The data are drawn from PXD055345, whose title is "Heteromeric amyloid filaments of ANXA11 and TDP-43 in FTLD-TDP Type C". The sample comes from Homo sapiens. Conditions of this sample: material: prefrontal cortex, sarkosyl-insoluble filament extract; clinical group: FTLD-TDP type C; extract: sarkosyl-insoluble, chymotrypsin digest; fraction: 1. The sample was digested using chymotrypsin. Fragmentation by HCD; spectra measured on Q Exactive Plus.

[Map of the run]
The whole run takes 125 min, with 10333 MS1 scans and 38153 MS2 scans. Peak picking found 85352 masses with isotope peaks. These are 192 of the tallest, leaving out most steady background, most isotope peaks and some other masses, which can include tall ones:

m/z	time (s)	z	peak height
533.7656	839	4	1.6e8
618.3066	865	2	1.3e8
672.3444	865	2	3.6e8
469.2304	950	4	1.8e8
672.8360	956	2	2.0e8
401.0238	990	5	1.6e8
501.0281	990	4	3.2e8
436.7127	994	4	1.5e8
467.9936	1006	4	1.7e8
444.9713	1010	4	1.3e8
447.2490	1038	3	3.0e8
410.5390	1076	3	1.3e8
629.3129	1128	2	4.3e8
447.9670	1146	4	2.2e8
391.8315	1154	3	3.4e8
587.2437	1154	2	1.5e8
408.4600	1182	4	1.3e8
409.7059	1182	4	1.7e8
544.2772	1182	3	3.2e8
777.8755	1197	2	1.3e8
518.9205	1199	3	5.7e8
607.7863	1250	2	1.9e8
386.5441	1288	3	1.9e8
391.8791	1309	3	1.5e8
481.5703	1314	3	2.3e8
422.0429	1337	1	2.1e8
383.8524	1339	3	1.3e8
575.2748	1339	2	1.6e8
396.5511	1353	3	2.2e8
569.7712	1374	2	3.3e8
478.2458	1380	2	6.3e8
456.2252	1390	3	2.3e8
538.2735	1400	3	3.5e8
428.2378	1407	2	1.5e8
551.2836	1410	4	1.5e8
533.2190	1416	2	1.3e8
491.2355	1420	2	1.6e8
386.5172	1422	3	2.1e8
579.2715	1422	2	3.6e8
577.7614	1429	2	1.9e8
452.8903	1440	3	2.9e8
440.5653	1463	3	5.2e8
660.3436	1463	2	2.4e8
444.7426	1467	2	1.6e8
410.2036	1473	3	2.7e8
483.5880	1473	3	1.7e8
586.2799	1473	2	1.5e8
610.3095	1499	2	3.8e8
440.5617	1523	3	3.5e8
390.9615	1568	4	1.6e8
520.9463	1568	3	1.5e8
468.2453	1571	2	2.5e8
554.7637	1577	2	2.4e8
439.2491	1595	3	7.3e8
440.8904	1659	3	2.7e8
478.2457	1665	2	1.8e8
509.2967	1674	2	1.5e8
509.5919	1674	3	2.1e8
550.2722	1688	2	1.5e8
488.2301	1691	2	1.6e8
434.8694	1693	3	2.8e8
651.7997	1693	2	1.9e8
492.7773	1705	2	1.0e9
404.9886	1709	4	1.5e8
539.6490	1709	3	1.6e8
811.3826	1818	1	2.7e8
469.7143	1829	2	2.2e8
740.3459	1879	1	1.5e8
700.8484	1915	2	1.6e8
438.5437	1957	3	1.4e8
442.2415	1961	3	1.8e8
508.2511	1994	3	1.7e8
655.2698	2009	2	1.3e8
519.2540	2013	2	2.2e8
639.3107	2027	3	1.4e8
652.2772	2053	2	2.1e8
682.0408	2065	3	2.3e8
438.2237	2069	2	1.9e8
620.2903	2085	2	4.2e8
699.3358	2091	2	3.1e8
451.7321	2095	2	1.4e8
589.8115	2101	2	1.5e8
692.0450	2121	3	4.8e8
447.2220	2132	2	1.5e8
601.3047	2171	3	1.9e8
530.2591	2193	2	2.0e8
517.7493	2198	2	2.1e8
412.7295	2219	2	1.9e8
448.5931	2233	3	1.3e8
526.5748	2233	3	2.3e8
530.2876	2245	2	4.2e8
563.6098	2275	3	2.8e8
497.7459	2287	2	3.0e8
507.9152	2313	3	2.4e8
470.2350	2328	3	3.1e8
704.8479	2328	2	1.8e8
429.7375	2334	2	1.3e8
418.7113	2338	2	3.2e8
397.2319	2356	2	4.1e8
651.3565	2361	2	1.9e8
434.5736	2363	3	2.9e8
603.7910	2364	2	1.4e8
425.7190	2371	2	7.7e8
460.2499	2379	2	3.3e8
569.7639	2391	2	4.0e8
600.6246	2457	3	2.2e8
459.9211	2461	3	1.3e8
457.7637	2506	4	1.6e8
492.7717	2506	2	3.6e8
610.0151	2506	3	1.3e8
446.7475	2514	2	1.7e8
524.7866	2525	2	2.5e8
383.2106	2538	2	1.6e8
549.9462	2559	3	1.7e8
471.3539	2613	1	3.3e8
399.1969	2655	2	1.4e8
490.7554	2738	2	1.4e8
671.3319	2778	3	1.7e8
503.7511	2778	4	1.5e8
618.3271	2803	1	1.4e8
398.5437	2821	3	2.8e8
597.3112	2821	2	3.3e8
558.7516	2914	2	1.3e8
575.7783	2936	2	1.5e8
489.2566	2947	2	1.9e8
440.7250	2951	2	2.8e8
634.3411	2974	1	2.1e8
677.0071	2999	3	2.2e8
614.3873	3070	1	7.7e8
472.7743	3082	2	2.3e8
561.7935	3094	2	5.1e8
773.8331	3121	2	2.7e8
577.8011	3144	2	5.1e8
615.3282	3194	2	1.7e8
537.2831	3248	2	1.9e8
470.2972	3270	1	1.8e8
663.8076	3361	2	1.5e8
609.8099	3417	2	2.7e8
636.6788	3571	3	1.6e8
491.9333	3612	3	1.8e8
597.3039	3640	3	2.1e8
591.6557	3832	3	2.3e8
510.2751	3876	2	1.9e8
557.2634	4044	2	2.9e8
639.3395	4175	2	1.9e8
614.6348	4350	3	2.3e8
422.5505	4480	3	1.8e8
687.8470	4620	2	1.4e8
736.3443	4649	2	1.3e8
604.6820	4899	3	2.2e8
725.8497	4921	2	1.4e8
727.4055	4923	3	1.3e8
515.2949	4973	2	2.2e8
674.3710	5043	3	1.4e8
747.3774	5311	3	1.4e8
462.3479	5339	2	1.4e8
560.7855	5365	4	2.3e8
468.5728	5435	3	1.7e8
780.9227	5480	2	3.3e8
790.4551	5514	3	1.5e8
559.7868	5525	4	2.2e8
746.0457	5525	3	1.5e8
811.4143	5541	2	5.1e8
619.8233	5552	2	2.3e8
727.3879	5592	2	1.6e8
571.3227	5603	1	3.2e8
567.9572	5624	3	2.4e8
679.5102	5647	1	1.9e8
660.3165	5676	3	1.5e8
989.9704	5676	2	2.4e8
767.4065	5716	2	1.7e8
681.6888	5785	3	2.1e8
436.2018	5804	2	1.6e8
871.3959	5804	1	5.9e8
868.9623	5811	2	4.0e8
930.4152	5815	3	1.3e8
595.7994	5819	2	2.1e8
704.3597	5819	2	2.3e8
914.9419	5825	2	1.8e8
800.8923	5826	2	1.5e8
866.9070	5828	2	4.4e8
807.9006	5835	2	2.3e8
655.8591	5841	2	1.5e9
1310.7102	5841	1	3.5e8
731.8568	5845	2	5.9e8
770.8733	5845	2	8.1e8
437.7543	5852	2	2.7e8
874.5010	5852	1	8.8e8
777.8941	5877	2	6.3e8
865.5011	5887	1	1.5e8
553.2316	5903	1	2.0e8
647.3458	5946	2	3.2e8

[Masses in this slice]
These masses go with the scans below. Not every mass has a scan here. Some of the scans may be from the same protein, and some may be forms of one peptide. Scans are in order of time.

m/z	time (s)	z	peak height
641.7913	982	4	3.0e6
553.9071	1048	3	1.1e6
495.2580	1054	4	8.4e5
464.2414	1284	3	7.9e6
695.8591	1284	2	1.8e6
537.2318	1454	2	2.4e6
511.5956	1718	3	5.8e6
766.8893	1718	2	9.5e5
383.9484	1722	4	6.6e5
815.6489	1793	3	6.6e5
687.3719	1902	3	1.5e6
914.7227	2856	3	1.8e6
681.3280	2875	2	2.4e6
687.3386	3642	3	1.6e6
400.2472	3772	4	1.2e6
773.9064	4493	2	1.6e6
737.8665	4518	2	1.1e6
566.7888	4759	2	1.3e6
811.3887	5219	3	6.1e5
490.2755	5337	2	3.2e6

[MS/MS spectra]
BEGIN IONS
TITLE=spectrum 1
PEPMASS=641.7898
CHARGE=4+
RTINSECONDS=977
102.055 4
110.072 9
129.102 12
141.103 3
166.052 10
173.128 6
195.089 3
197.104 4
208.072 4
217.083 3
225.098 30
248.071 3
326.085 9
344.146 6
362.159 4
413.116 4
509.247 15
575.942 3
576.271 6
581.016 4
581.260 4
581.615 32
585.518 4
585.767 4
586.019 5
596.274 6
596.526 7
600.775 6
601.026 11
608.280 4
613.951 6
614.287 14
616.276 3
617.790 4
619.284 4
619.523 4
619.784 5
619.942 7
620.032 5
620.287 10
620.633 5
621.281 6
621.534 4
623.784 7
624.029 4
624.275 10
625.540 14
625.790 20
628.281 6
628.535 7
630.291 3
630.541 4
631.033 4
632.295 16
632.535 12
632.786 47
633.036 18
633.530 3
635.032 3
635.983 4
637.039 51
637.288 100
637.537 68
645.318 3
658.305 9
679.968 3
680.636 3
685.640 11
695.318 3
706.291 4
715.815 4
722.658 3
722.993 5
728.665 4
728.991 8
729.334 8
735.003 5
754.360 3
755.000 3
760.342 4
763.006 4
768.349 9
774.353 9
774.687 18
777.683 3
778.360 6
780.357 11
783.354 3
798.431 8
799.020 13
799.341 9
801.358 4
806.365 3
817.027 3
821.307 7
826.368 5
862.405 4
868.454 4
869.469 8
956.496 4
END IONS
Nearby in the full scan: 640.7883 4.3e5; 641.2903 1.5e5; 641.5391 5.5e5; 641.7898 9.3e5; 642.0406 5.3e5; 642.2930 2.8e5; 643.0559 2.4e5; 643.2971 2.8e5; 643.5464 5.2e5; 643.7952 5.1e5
Top hit: SHHTQDDRRDVSRYGEDNRGY with an M+1 precursor
Certainty: 90%
Lower-ranked matches: nothing close
Fragment annotation:
637.288 → parent-NH3++++
637.537 → parent-NH3++++ isotope
637.039 → parent-H2O++++
581.615 → y14+++
225.098 → b2+
509.247 → y4+
780.357 → y19+++
685.640 → b17+++
624.275 → y5+
620.287 → y20++++ 2nd isotope
658.305 → y11++
110.072 → imm. H
821.307 → b7+
344.146 → b3-H2O+
620.032 → y20++++ isotope
619.784 → y20++++
586.019 → y19++++ 2nd isotope
362.159 → b3+
585.518 → y19++++
706.291 → b6+
585.767 → y19++++ isotope
715.815 → y12++
197.104 → a2+
102.055 → imm. E

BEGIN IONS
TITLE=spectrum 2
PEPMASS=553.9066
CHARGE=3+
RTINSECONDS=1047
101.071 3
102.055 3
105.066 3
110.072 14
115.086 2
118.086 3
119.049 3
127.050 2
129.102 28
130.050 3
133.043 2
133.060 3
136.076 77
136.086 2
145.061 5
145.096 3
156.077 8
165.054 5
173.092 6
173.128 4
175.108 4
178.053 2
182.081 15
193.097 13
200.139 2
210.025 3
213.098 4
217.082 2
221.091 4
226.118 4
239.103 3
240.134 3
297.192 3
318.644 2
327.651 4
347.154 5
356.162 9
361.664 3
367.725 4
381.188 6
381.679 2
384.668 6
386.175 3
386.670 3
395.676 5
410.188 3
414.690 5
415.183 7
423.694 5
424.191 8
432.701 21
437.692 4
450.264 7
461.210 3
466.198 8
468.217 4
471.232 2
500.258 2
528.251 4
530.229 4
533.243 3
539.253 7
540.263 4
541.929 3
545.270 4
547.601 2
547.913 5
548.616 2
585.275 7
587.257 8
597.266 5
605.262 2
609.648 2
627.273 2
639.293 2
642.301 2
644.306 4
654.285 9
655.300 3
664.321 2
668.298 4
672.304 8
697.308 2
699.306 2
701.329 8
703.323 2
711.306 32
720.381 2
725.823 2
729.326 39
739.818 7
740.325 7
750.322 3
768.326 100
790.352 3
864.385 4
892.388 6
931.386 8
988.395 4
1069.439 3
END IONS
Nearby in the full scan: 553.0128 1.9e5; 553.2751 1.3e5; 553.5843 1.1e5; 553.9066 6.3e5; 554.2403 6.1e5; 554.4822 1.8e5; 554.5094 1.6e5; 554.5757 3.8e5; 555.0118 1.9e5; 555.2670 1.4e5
Top hit: GGDR[Dimethyl]GGGSGYGGDRSGGY
Certainty: 75%
Lower-ranked matches: nothing close
Fragment annotation:
768.326 → y8+
136.076 → imm. Y
729.326 → b9+
711.306 → y7+
182.081 → y1+
654.285 → y6+
356.162 → y7++
672.304 → b8+
931.386 → y9+
701.329 → a9+
466.198 → y9++
740.325 → b17++ isotope
739.818 → b17++
539.253 → y5+
585.275 → b7+
892.388 → b10+
384.668 → y8++
145.061 → int(GS)
347.154 → y7-H2O++
547.913 → parent-H2O+++
437.692 → b10-H2O++
988.395 → y10+
528.251 → b6+
327.651 → y6++
644.306 → a8+
221.091 → y2-H2O+
239.103 → y2+
750.322 → y8-H2O+
386.175 → int(GGDR)
639.293 → b14++
471.232 → b5+
500.258 → a6+
318.644 → y6-H2O++
127.050 → int(GS-H2O)

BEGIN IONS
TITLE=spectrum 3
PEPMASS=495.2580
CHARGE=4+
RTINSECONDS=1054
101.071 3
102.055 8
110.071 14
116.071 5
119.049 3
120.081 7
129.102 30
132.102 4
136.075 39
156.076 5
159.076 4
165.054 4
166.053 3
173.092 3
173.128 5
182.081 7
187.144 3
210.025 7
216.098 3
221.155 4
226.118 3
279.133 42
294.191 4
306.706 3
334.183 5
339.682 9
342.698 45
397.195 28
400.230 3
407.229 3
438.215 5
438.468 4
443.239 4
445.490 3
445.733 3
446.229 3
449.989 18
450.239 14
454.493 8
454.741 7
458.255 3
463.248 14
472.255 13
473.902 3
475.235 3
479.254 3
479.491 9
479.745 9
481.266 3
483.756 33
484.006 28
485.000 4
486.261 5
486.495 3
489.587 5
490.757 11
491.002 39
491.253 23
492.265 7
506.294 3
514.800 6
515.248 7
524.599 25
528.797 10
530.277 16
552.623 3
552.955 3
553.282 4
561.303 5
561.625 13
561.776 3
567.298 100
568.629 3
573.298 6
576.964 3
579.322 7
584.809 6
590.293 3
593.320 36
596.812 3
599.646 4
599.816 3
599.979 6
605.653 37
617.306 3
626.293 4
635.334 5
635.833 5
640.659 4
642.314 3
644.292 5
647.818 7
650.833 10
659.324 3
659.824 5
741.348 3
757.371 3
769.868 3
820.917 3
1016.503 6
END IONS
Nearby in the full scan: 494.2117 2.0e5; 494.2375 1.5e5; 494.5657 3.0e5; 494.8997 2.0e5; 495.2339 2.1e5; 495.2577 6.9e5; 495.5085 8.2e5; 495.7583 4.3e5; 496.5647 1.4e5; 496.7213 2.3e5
Top hit: RKRQDTASLEDRDKPY
Certainty: 99%
Lower-ranked matches: nothing close
Fragment annotation:
567.298 → b14+++
342.698 → b5++
279.133 → y2+
491.002 → parent-NH3++++
136.075 → imm. Y
593.320 → b10++
397.195 → y6++
524.599 → b13+++
491.253 → parent-NH3++++ isotope
463.248 → b8-H2O++
472.255 → b8++
490.757 → parent-H2O++++
528.797 → b9++
650.833 → b11++
339.682 → y5++
102.055 → imm. E
182.081 → y1+
647.818 → y11++
599.979 → b15+++ isotope
584.809 → b10-NH3++
486.261 → b12+++
334.183 → b5-NH3++
159.076 → int(AS)
221.155 → b3++
599.646 → b15+++
561.776 → y9++
400.230 → int(RDK)
101.071 → imm. Q
407.229 → y3+
173.092 → int(TA)
642.314 → b11-NH3++

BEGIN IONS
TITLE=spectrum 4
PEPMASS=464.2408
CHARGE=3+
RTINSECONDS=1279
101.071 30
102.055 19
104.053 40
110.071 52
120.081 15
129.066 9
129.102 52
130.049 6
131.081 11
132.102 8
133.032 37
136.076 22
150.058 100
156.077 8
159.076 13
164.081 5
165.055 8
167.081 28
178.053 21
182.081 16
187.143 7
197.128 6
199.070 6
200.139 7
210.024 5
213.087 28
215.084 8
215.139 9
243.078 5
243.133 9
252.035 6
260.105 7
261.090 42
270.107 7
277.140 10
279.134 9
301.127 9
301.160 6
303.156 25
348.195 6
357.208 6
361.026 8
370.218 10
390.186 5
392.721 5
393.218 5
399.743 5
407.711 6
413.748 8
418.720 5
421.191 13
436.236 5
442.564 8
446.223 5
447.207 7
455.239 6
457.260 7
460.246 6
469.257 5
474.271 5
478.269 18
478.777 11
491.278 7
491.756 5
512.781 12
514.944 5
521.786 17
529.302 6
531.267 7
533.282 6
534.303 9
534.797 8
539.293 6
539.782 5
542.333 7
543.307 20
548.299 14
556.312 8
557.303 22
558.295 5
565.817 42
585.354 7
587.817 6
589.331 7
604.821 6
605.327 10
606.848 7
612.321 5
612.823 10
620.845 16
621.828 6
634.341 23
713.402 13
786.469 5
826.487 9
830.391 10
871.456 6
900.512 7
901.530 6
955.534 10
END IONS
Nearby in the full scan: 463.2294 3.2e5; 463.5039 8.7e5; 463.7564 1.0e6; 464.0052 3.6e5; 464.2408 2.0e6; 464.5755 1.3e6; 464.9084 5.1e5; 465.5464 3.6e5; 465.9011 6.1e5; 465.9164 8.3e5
Top hit: VNRSKQLESAQM
Certainty: 99%
Lower-ranked matches: nothing close
Fragment annotation:
150.058 → y1+
261.090 → y2-NH3+
104.053 → imm. M
101.071 → imm. Q
557.303 → b10++
102.055 → imm. E
478.269 → b8++
521.786 → b9++
548.299 → b10-H2O++
713.402 → b6+
512.781 → b9-H2O++
612.823 → b11-NH3++
955.534 → b8+
370.218 → b3+
826.487 → b7+
413.748 → b7++
260.105 → y2-H2O+
585.354 → b5+
357.208 → b6++
348.195 → b6-H2O++
469.257 → b8-H2O++
612.321 → b11-H2O++

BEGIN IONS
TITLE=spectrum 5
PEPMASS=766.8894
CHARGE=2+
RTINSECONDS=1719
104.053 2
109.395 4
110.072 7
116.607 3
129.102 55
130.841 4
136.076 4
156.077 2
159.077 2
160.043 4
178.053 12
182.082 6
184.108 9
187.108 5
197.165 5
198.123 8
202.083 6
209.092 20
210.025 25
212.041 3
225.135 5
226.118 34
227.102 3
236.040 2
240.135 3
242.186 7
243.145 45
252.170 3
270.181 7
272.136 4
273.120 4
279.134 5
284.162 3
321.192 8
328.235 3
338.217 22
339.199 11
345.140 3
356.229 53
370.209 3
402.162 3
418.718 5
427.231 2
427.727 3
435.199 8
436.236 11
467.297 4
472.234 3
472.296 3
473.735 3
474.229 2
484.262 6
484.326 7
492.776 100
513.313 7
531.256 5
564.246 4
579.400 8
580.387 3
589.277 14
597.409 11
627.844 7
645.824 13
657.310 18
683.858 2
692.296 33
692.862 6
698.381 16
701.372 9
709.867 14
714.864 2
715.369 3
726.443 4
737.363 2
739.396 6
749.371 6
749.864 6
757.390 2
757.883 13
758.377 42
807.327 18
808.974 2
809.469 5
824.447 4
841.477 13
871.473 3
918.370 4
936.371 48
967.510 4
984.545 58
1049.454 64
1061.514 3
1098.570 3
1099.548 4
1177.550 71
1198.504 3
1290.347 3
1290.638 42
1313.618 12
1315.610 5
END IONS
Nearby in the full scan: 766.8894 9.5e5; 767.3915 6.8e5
Top hit: NKLKIEDQEREM
Certainty: 99%
Lower-ranked matches: nothing close
Fragment annotation:
1177.550 → y9+
1049.454 → y8+
356.229 → b3+
936.371 → y7+
243.145 → b2+
1290.638 → y10+
758.377 → parent-NH3++
226.118 → b2-NH3+
692.296 → y5+
338.217 → b3-H2O+
807.327 → y6+
709.867 → y11++
589.277 → y9++
645.824 → y10++
757.883 → parent-H2O++
841.477 → b7+
597.409 → b5+
339.199 → b3-NH3+
435.199 → y3+
579.400 → b5-H2O+
242.186 → int(KL)
627.844 → b10++
484.326 → b4+
225.135 → b2-H2O+
918.370 → y7-H2O+
564.246 → y4+
726.443 → b6+
824.447 → b7-NH3+
467.297 → b4-NH3+
1098.570 → b9+
580.387 → b5-NH3+
328.235 → a3+
683.858 → b11-NH3++
104.053 → imm. M

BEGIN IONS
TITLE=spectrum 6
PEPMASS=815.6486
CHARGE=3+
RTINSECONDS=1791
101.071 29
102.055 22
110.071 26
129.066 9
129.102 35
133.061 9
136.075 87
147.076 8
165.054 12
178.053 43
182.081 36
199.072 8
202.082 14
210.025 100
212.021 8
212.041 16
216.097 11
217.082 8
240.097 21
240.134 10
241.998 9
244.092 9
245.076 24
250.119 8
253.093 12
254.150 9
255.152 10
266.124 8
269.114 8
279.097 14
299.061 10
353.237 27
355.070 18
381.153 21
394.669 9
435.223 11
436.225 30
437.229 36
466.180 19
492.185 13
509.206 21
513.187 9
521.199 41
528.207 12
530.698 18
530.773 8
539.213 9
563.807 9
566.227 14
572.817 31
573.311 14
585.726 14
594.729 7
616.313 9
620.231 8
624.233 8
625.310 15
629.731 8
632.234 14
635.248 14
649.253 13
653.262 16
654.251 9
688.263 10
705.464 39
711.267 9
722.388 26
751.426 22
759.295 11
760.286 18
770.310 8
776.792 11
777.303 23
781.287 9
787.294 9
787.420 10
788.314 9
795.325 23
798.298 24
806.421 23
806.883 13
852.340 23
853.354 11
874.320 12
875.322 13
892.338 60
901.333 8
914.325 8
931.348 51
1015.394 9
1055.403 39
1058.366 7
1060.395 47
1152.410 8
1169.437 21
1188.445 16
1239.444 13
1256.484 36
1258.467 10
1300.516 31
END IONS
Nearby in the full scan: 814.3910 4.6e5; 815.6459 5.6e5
Top hit: DQHQGSYDEQSNYDQQHDSY with an M+1 precursor
Certainty: 99%
Lower-ranked matches: nothing close
Fragment annotation:
136.075 → imm. Y
892.338 → y7+
931.348 → b8+
1060.395 → b9+
521.199 → y4+
1055.403 → y8+
1256.484 → y10+
182.081 → y1+
101.071 → imm. Q
110.071 → imm. H
245.076 → int(DE)
777.303 → y6+
102.055 → imm. E
1169.437 → y9+
509.206 → b4+
381.153 → b3+
466.180 → b8++
760.286 → y6-NH3+
530.698 → b9++
653.262 → b6+
1188.445 → b10+
279.097 → int(YD)
585.726 → b10-H2O++
635.248 → b6-H2O+
202.082 → int(SN)
566.227 → b5+
632.234 → y5-NH3+
875.322 → y7-NH3+
1239.444 → y10-NH3+
649.253 → y5+
492.185 → b4-NH3+
874.320 → y7-H2O+
253.093 → int(HD)
528.207 → y8++
759.295 → y6-H2O+
776.792 → b13++
216.097 → a2+
1258.467 → b11-NH3+
244.092 → b2+
914.325 → b8-NH3+
217.082 → int(DE-CO)
266.124 → int(QH)
629.731 → b11-NH3++
269.114 → y2+
620.231 → y10-NH3++
1152.410 → y9-NH3+
594.729 → b10++

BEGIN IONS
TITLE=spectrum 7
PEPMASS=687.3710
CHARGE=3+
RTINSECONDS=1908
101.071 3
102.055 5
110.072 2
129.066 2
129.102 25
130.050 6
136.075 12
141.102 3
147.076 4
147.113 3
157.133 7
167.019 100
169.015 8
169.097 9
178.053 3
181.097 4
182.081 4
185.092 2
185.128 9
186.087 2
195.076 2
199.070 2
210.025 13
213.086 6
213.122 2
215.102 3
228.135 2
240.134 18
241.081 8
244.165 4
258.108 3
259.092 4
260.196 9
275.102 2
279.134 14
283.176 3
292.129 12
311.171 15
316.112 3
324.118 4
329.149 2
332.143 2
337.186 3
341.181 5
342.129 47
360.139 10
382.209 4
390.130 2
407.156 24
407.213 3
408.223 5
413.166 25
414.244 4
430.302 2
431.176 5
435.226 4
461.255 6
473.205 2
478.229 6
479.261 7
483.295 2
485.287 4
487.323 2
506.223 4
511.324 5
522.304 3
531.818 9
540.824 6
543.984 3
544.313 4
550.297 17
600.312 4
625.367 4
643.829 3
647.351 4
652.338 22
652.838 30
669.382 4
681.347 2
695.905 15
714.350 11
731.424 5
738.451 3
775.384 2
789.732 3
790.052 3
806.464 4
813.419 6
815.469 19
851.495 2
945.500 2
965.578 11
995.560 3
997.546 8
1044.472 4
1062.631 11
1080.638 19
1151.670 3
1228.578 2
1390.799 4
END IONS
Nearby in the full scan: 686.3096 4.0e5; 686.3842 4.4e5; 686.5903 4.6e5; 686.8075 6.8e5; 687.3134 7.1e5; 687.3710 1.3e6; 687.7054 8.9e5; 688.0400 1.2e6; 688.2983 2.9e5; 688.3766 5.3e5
Top hit: not identified

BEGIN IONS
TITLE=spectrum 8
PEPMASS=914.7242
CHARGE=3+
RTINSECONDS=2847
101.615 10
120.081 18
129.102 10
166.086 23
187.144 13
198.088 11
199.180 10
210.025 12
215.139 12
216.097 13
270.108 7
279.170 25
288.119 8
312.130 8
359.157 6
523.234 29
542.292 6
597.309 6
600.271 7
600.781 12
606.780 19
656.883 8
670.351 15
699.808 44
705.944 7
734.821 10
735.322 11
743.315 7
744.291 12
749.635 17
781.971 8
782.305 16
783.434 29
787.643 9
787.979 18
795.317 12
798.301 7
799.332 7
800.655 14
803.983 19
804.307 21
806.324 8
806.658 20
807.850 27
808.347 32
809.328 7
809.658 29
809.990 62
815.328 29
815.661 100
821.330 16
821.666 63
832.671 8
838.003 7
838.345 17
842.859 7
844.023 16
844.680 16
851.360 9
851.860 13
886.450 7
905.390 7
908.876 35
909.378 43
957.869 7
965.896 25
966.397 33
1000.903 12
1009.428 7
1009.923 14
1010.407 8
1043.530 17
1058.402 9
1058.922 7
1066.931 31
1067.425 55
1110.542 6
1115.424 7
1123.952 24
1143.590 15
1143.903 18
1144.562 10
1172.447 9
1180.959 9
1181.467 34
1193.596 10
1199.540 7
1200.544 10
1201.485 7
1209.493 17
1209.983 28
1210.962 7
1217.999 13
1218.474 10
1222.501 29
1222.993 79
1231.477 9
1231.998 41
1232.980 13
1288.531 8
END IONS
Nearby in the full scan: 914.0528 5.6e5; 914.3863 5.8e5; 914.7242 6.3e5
Top hit: GGHRDYGPRTDADSESDNSDNNTIF with an M+2 precursor
Certainty: 85%
Lower-ranked matches: GGHRDYGPRTDADSESDNSDNN[Deamidated]TIF with an M+1 precursor, 10%
Fragment annotation (best match):
1222.993 → b23-NH3++
1067.425 → b20++ isotope
699.808 → b13++
909.378 → b17++ isotope
908.876 → b17++
1181.467 → b22++ isotope
966.397 → b18++ isotope
808.347 → b15++ isotope
1066.931 → b20++
523.234 → b5+
1222.501 → b23-H2O++
807.850 → b15++
279.170 → y2+
965.896 → b18++
1123.952 → b21++
166.086 → y1+
606.780 → b11++
120.081 → imm. F
1009.923 → b19++ isotope
851.860 → b16++ isotope
1000.903 → b19-NH3++
735.322 → b14-NH3++ isotope
734.821 → b14-NH3++
1231.477 → b23++
851.360 → b16++
1058.402 → b20-NH3++
1180.959 → b22++
1172.447 → b22-NH3++
288.119 → int(TDA)
1009.428 → b19++
842.859 → b16-NH3++
743.315 → b7+
799.332 → b15-NH3++
270.108 → int(TDA-H2O)
1115.424 → b21-NH3++

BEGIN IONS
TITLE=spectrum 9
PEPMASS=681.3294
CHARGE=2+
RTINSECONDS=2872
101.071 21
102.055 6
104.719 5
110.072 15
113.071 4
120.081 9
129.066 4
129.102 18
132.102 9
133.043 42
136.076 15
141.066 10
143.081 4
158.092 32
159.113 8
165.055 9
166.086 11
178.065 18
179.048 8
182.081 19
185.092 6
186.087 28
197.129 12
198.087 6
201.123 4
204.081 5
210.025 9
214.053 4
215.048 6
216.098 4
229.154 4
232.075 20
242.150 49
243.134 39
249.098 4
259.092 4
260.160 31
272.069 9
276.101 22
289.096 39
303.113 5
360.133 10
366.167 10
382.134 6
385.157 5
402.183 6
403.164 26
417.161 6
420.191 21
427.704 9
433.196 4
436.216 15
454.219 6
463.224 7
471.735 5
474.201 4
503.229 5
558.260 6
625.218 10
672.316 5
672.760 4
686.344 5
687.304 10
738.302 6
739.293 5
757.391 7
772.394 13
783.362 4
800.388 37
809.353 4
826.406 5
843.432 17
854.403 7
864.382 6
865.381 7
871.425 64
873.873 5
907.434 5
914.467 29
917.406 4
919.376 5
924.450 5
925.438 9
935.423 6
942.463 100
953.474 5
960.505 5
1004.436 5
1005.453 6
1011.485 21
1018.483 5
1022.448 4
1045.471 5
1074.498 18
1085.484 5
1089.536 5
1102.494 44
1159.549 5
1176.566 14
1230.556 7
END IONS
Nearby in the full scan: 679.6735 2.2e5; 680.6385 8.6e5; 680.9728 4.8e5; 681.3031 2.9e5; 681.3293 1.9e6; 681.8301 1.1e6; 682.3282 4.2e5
Top hit: NASERELAAC[Carbamidomethyl]QL
Certainty: 99%
Lower-ranked matches: nothing close
Fragment annotation:
942.463 → b9+
871.425 → b8+
242.150 → y2-H2O+
1102.494 → b10+
133.043 → imm. C(cam)
243.134 → y2-NH3+
289.096 → int(C[Carbamidomethyl]Q)
800.388 → b7+
158.092 → a2+
260.160 → y2+
914.467 → a9+
186.087 → b2+
403.164 → y3-NH3+
101.071 → imm. Q
420.191 → y3+
232.075 → int(AC[Carbamidomethyl])
1074.498 → a10+
843.432 → a8+
436.216 → b8++
1176.566 → y10+
772.394 → a7+
687.304 → b6+
360.133 → int(AC[Carbamidomethyl]Q)
132.102 → y1+
427.704 → b8-NH3++
925.438 → b9-NH3+
854.403 → b8-NH3+
463.224 → b9-NH3++
1230.556 → b11+
102.055 → imm. E
558.260 → b5+
402.183 → y3-H2O+
471.735 → b9++
1159.549 → y10-NH3+
924.450 → b9-H2O+
303.113 → int(AAC[Carbamidomethyl])
672.316 → parent-H2O++
1089.536 → y9+
204.081 → int(AC[Carbamidomethyl]-CO)
783.362 → b7-NH3+
143.081 → int(AA)
474.201 → y4-NH3+

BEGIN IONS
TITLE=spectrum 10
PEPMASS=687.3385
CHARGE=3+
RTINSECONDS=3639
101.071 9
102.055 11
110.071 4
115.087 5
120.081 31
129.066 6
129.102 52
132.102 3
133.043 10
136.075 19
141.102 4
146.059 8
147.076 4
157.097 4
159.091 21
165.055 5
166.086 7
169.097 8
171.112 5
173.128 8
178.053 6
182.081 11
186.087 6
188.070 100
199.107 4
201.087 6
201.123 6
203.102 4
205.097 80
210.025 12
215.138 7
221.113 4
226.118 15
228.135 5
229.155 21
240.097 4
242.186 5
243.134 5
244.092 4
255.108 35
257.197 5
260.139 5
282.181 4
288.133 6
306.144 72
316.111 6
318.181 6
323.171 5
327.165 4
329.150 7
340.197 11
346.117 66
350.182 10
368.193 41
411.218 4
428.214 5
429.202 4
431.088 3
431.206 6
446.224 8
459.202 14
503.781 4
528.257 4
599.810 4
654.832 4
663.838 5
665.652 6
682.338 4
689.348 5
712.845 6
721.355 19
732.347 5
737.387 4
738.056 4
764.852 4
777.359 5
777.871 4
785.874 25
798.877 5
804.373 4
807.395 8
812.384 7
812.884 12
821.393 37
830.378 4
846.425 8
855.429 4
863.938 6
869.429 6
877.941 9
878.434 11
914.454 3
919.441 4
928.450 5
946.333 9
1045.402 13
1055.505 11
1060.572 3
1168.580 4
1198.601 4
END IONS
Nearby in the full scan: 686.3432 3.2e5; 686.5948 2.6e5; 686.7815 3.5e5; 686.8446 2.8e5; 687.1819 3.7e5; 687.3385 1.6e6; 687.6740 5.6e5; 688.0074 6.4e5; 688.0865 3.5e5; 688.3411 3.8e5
Top hit: IKVTRDEGGNQQDEAITW
Certainty: 90%
Lower-ranked matches: nothing close
Fragment annotation:
205.097 → y1+
306.144 → y2+
821.393 → b15++
785.874 → b14++
159.091 → imm. W
721.355 → b13++
812.884 → b15-NH3++
102.055 → imm. E
877.941 → b16++
101.071 → imm. Q
812.384 → b15-H2O++
712.845 → b13-NH3++
869.429 → b16-NH3++
288.133 → y2-H2O+
316.111 → int(DEA)
663.838 → b12++
928.450 → b17++
242.186 → b2+
777.359 → b14-NH3++
599.810 → b11++
654.832 → b12-H2O++
244.092 → int(EGG)

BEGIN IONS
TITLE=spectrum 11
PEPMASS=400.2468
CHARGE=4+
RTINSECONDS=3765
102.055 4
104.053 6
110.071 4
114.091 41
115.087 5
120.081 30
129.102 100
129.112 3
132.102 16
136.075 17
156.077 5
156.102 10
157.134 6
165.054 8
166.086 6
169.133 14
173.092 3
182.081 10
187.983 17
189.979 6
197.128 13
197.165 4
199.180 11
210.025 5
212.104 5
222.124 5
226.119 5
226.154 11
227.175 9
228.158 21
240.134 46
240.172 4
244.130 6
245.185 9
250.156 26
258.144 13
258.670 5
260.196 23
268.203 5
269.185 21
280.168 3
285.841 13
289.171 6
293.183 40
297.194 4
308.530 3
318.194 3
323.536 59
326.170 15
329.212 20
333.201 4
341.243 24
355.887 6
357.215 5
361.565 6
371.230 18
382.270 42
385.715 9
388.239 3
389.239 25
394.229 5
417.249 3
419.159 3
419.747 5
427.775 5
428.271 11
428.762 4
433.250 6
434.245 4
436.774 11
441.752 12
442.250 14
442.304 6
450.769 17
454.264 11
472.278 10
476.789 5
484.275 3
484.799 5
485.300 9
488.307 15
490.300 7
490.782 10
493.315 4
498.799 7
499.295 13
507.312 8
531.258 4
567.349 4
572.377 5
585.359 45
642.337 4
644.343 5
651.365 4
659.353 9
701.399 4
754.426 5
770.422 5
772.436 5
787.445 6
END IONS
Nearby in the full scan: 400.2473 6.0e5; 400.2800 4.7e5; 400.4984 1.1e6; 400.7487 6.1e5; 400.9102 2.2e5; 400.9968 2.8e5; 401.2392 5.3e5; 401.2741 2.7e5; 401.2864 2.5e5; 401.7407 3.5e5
Top hit: KKMGVDKIIPVEKL
Certainty: 99%
Lower-ranked matches: nothing close
Fragment annotation:
129.102 → b2++
585.359 → y5+
114.091 → y1-H2O+
293.183 → y5++
389.239 → y3+
260.196 → y2+
371.230 → y3-H2O+
450.769 → b8++
132.102 → y1+
326.170 → int(PVE)
488.307 → y4+
454.264 → int(PVEK)
659.353 → b6+
385.715 → b7-NH3++
507.312 → b9++
498.799 → b9-NH3++
787.445 → b7+
104.053 → imm. M
357.215 → int(DKI)
394.229 → b7++
770.422 → b7-NH3+
240.172 → b2-NH3+
102.055 → imm. E
567.349 → y5-H2O+
388.239 → b3+

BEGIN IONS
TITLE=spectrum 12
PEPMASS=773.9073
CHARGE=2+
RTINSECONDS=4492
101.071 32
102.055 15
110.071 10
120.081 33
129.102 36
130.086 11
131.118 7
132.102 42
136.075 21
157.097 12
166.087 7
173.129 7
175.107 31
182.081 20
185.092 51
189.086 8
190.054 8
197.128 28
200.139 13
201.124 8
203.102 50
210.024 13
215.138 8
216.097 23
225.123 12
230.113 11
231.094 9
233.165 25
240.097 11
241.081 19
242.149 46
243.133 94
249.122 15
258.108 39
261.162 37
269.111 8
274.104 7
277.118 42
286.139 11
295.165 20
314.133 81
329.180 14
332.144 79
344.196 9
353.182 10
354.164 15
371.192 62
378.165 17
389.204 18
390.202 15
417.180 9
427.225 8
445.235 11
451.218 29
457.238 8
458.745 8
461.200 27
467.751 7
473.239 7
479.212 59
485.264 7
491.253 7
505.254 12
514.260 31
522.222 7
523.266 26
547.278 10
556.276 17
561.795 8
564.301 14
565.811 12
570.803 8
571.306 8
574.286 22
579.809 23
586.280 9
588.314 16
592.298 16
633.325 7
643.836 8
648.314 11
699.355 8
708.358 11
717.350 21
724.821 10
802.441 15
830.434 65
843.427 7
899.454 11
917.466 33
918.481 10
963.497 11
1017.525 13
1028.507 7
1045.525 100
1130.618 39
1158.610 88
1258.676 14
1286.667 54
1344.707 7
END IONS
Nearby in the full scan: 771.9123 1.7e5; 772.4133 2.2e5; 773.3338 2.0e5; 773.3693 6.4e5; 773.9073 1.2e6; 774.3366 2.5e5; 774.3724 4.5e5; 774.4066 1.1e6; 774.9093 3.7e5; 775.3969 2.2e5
Top hit: TTTQRELSQLQEL
Certainty: 99%
Lower-ranked matches: nothing close
Fragment annotation:
1045.525 → b9+
243.133 → y2-H2O+
1158.610 → b10+
830.434 → b7+
371.192 → y3-H2O+
1286.667 → b11+
185.092 → b2-H2O+
203.102 → b2+
242.149 → int(QL)
132.102 → y1+
258.108 → int(QE)
1130.618 → a10+
917.466 → b8+
101.071 → imm. Q
175.107 → a2+
514.260 → b9-H2O++
523.266 → b9++
216.097 → int(SQ)
579.809 → b10++
717.350 → b6+
389.204 → y3+
588.314 → b5+
802.441 → a7+
102.055 → imm. E
329.180 → int(LSQ)
1258.676 → a11+
1017.525 → a9+
230.113 → int(TQ)
708.358 → b12++
899.454 → b8-H2O+
240.097 → int(QE-H2O)
286.139 → b3-H2O+
643.836 → b11++
571.306 → b10-H2O++ isotope
457.238 → int(SQLQ)
570.803 → b10-H2O++
201.124 → int(LS)
173.129 → int(LS-CO)
485.264 → y4-NH3+
1344.707 → y11+
1028.507 → b9-NH3+

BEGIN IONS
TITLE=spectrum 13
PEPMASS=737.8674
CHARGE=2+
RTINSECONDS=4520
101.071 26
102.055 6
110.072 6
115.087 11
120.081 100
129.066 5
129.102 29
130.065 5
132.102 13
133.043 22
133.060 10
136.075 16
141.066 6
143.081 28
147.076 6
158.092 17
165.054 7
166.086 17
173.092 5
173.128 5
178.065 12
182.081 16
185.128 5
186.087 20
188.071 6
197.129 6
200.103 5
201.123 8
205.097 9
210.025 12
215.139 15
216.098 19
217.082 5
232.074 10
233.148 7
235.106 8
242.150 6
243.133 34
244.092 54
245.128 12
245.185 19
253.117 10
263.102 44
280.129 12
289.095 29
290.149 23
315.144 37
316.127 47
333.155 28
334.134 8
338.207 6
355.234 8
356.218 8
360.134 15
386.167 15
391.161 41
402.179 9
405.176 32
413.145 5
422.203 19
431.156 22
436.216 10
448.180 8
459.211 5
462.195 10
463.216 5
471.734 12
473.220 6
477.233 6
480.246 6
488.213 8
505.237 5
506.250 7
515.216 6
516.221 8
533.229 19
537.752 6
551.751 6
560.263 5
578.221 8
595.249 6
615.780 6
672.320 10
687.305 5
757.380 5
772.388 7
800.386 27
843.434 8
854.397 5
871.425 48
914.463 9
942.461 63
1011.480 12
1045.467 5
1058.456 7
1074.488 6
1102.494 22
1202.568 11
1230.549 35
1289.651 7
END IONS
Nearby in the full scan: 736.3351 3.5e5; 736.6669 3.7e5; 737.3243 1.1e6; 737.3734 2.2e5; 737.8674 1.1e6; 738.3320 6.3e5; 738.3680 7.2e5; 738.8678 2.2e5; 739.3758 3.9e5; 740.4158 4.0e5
Compared with scan 9, this peptide measures about 113.08 Da heavier. Recurring here: that scan's b7+, b8+, b8++, b9+, b9++, b10+, b11+ and y1+. Shifted by that mass: that scan's y10+ to 1289.651 (y11+ here).
Top hit: NASERELAAC[Carbamidomethyl]QLL
Certainty: 99%
Lower-ranked matches: nothing close
Fragment annotation:
942.461 → b9+
871.425 → b8+
1230.549 → b11+
800.386 → b7+
101.071 → imm. Q
1102.494 → b10+
133.043 → imm. C(cam)
186.087 → b2+
245.185 → y2+
158.092 → a2+
360.134 → int(AC[Carbamidomethyl]Q)
132.102 → y1+
471.734 → b9++
672.320 → b12++
436.216 → b8++
402.179 → int(C[Carbamidomethyl]QL)
914.463 → a9+
355.234 → y3-H2O+
356.218 → y3-NH3+
843.434 → a8+
1289.651 → y11+
772.388 → a7+
473.220 → int(AC[Carbamidomethyl]QL)
551.751 → b10++
615.780 → b11++
102.055 → imm. E
463.216 → b9-NH3++
687.305 → b6+
854.397 → b8-NH3+

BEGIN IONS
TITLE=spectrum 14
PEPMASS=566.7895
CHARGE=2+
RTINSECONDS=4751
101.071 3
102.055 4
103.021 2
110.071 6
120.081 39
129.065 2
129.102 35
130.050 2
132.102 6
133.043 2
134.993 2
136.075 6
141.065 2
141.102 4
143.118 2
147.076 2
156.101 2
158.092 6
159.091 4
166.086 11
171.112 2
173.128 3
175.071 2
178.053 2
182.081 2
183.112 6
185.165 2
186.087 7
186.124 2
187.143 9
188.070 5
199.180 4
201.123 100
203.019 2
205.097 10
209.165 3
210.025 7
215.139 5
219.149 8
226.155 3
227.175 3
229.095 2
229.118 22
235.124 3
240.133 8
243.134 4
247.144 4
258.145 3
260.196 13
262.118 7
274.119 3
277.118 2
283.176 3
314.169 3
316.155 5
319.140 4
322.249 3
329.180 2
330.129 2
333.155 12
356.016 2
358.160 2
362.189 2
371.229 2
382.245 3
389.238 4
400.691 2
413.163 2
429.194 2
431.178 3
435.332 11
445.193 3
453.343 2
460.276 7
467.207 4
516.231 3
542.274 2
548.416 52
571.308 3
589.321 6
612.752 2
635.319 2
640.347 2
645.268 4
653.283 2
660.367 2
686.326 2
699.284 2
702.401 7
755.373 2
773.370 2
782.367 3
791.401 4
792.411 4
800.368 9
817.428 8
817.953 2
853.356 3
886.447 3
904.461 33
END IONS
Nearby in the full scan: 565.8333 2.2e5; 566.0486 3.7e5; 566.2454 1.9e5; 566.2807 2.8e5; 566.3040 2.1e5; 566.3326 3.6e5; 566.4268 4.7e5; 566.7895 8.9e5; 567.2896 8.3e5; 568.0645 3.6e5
Top hit: DLSDLEAEKL
Certainty: 99%
Lower-ranked matches: nothing close
Fragment annotation:
201.123 → a2+
904.461 → y8+
229.118 → b2+
260.196 → y2+
817.428 → y7+
460.276 → y4+
702.401 → y6+
589.321 → y5+
132.102 → y1+
102.055 → imm. E
389.238 → y3+
886.447 → y8-H2O+
431.178 → b4+
571.308 → y5-H2O+
445.193 → int(SDLE)
314.169 → int(LEA)
358.160 → int(DLE)
371.229 → y3-H2O+
329.180 → int(AEK)
429.194 → int(DLEA)
413.163 → b4-H2O+
330.129 → int(EAE)

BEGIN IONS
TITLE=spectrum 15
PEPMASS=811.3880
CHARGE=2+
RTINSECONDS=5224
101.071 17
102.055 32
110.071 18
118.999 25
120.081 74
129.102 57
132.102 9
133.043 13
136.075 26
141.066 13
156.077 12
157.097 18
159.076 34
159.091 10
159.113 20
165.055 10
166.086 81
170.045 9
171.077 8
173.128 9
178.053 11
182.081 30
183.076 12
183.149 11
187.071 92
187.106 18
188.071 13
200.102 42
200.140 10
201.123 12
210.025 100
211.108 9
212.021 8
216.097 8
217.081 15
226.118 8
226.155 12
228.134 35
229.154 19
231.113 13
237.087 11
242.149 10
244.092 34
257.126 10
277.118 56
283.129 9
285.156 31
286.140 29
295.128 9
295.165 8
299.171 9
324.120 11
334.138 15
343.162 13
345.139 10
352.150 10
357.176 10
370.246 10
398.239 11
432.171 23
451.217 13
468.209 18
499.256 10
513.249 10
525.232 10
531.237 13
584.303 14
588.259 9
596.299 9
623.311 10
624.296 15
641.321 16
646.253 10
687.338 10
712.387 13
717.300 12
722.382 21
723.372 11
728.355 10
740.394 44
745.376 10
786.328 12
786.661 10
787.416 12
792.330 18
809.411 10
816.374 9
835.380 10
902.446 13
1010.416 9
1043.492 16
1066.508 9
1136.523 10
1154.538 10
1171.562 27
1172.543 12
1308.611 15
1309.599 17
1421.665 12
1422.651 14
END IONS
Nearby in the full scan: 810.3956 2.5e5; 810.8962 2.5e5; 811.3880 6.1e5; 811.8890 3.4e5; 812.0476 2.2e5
Top hit: VQGLGEGVSTDQVGEF
Certainty: 99%
Lower-ranked matches: nothing close
Fragment annotation:
166.086 → y1+
120.081 → imm. F
277.118 → y2-H2O+
740.394 → b8+
228.134 → b2+
244.092 → int(GEG)
102.055 → imm. E
285.156 → b3+
286.140 → int(EGV)
1171.562 → b12+
432.171 → int(STDQ)
722.382 → b8-H2O+
101.071 → imm. Q
641.321 → b7+
1043.492 → b11+
334.138 → y3-H2O+
624.296 → b7-NH3+
584.303 → b6+
451.217 → y4+
343.162 → int(DQV)
723.372 → b8-NH3+
398.239 → b4+
370.246 → a4+
623.311 → b7-H2O+
357.176 → int(GLGE)
809.411 → b9-H2O+
200.140 → a2+
1154.538 → b12-NH3+
352.150 → y3+
345.139 → int(TDQ)
211.108 → b2-NH3+
299.171 → int(QGL)
295.128 → y2+

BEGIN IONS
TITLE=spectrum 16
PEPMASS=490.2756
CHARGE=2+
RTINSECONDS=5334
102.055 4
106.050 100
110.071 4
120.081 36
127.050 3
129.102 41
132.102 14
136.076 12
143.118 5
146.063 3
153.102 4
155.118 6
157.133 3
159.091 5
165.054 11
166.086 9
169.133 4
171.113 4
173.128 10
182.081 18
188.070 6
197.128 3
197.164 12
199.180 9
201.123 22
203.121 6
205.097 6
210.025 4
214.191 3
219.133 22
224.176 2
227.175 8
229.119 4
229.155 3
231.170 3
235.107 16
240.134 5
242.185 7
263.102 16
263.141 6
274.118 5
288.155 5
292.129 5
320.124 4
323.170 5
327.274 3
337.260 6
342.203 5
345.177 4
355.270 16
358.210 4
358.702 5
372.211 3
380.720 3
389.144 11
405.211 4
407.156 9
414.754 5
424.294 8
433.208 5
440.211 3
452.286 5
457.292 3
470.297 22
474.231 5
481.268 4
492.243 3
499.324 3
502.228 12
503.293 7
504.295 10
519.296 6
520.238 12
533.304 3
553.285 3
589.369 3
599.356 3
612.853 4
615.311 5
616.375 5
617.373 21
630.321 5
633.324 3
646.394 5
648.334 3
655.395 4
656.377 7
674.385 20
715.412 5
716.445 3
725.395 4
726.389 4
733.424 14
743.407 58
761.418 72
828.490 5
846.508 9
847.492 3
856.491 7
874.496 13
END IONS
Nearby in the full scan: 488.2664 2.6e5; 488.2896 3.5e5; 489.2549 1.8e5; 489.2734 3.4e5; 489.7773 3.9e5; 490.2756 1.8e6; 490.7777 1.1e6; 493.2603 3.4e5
Top hit: unknown

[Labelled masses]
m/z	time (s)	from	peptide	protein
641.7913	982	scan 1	SHHTQDDRRDVSRYGEDNRGY with an M+1 precursor	TAF15
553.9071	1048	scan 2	GGDR[Dimethyl]GGGSGYGGDRSGGY (uncertain)	TAF15, if the peptide is right
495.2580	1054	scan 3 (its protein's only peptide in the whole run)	RKRQDTASLEDRDKPY	DPF1 (rests on one peptide)
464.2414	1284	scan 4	VNRSKQLESAQM	KIF5C
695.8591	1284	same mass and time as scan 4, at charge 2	VNRSKQLESAQM	KIF5C
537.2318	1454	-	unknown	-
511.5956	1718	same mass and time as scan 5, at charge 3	NKLKIEDQEREM	KIF5C
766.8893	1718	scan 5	NKLKIEDQEREM	KIF5C
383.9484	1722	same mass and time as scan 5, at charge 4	NKLKIEDQEREM	KIF5C
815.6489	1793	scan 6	DQHQGSYDEQSNYDQQHDSY with an M+1 precursor	TAF15
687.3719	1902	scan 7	unknown	-
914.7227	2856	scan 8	GGHRDYGPRTDADSESDNSDNNTIF with an M+2 precursor	TAF15
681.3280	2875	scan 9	NASERELAAC[Carbamidomethyl]QL	KIF5C
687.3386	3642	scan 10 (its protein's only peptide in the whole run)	IKVTRDEGGNQQDEAITW	JMJD6 (rests on one peptide)
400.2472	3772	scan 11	KKMGVDKIIPVEKL	MAPRE3
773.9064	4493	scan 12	TTTQRELSQLQEL	KIF5C
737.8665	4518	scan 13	NASERELAAC[Carbamidomethyl]QLL	KIF5C
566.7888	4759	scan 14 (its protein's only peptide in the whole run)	DLSDLEAEKL	SCD (rests on one peptide)
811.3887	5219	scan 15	VQGLGEGVSTDQVGEF	TAF15
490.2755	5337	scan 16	unknown	-

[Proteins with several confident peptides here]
- Scans 1, 6, 8 and 15: 4 peptides of TATA-binding protein-associated factor 2N (TAF15, Q92804). These scans cover residues 123-142, 157-177 and 213-253 of its 592 residues. Scan 2 may belong here too.
- Scans 4, 5, 9, 12 and 13: 5 peptides of Kinesin heavy chain isoform 5C (KIF5C, O60282). These scans cover residues 527-539, 602-613, 620-632 and 754-765 of its 957 residues.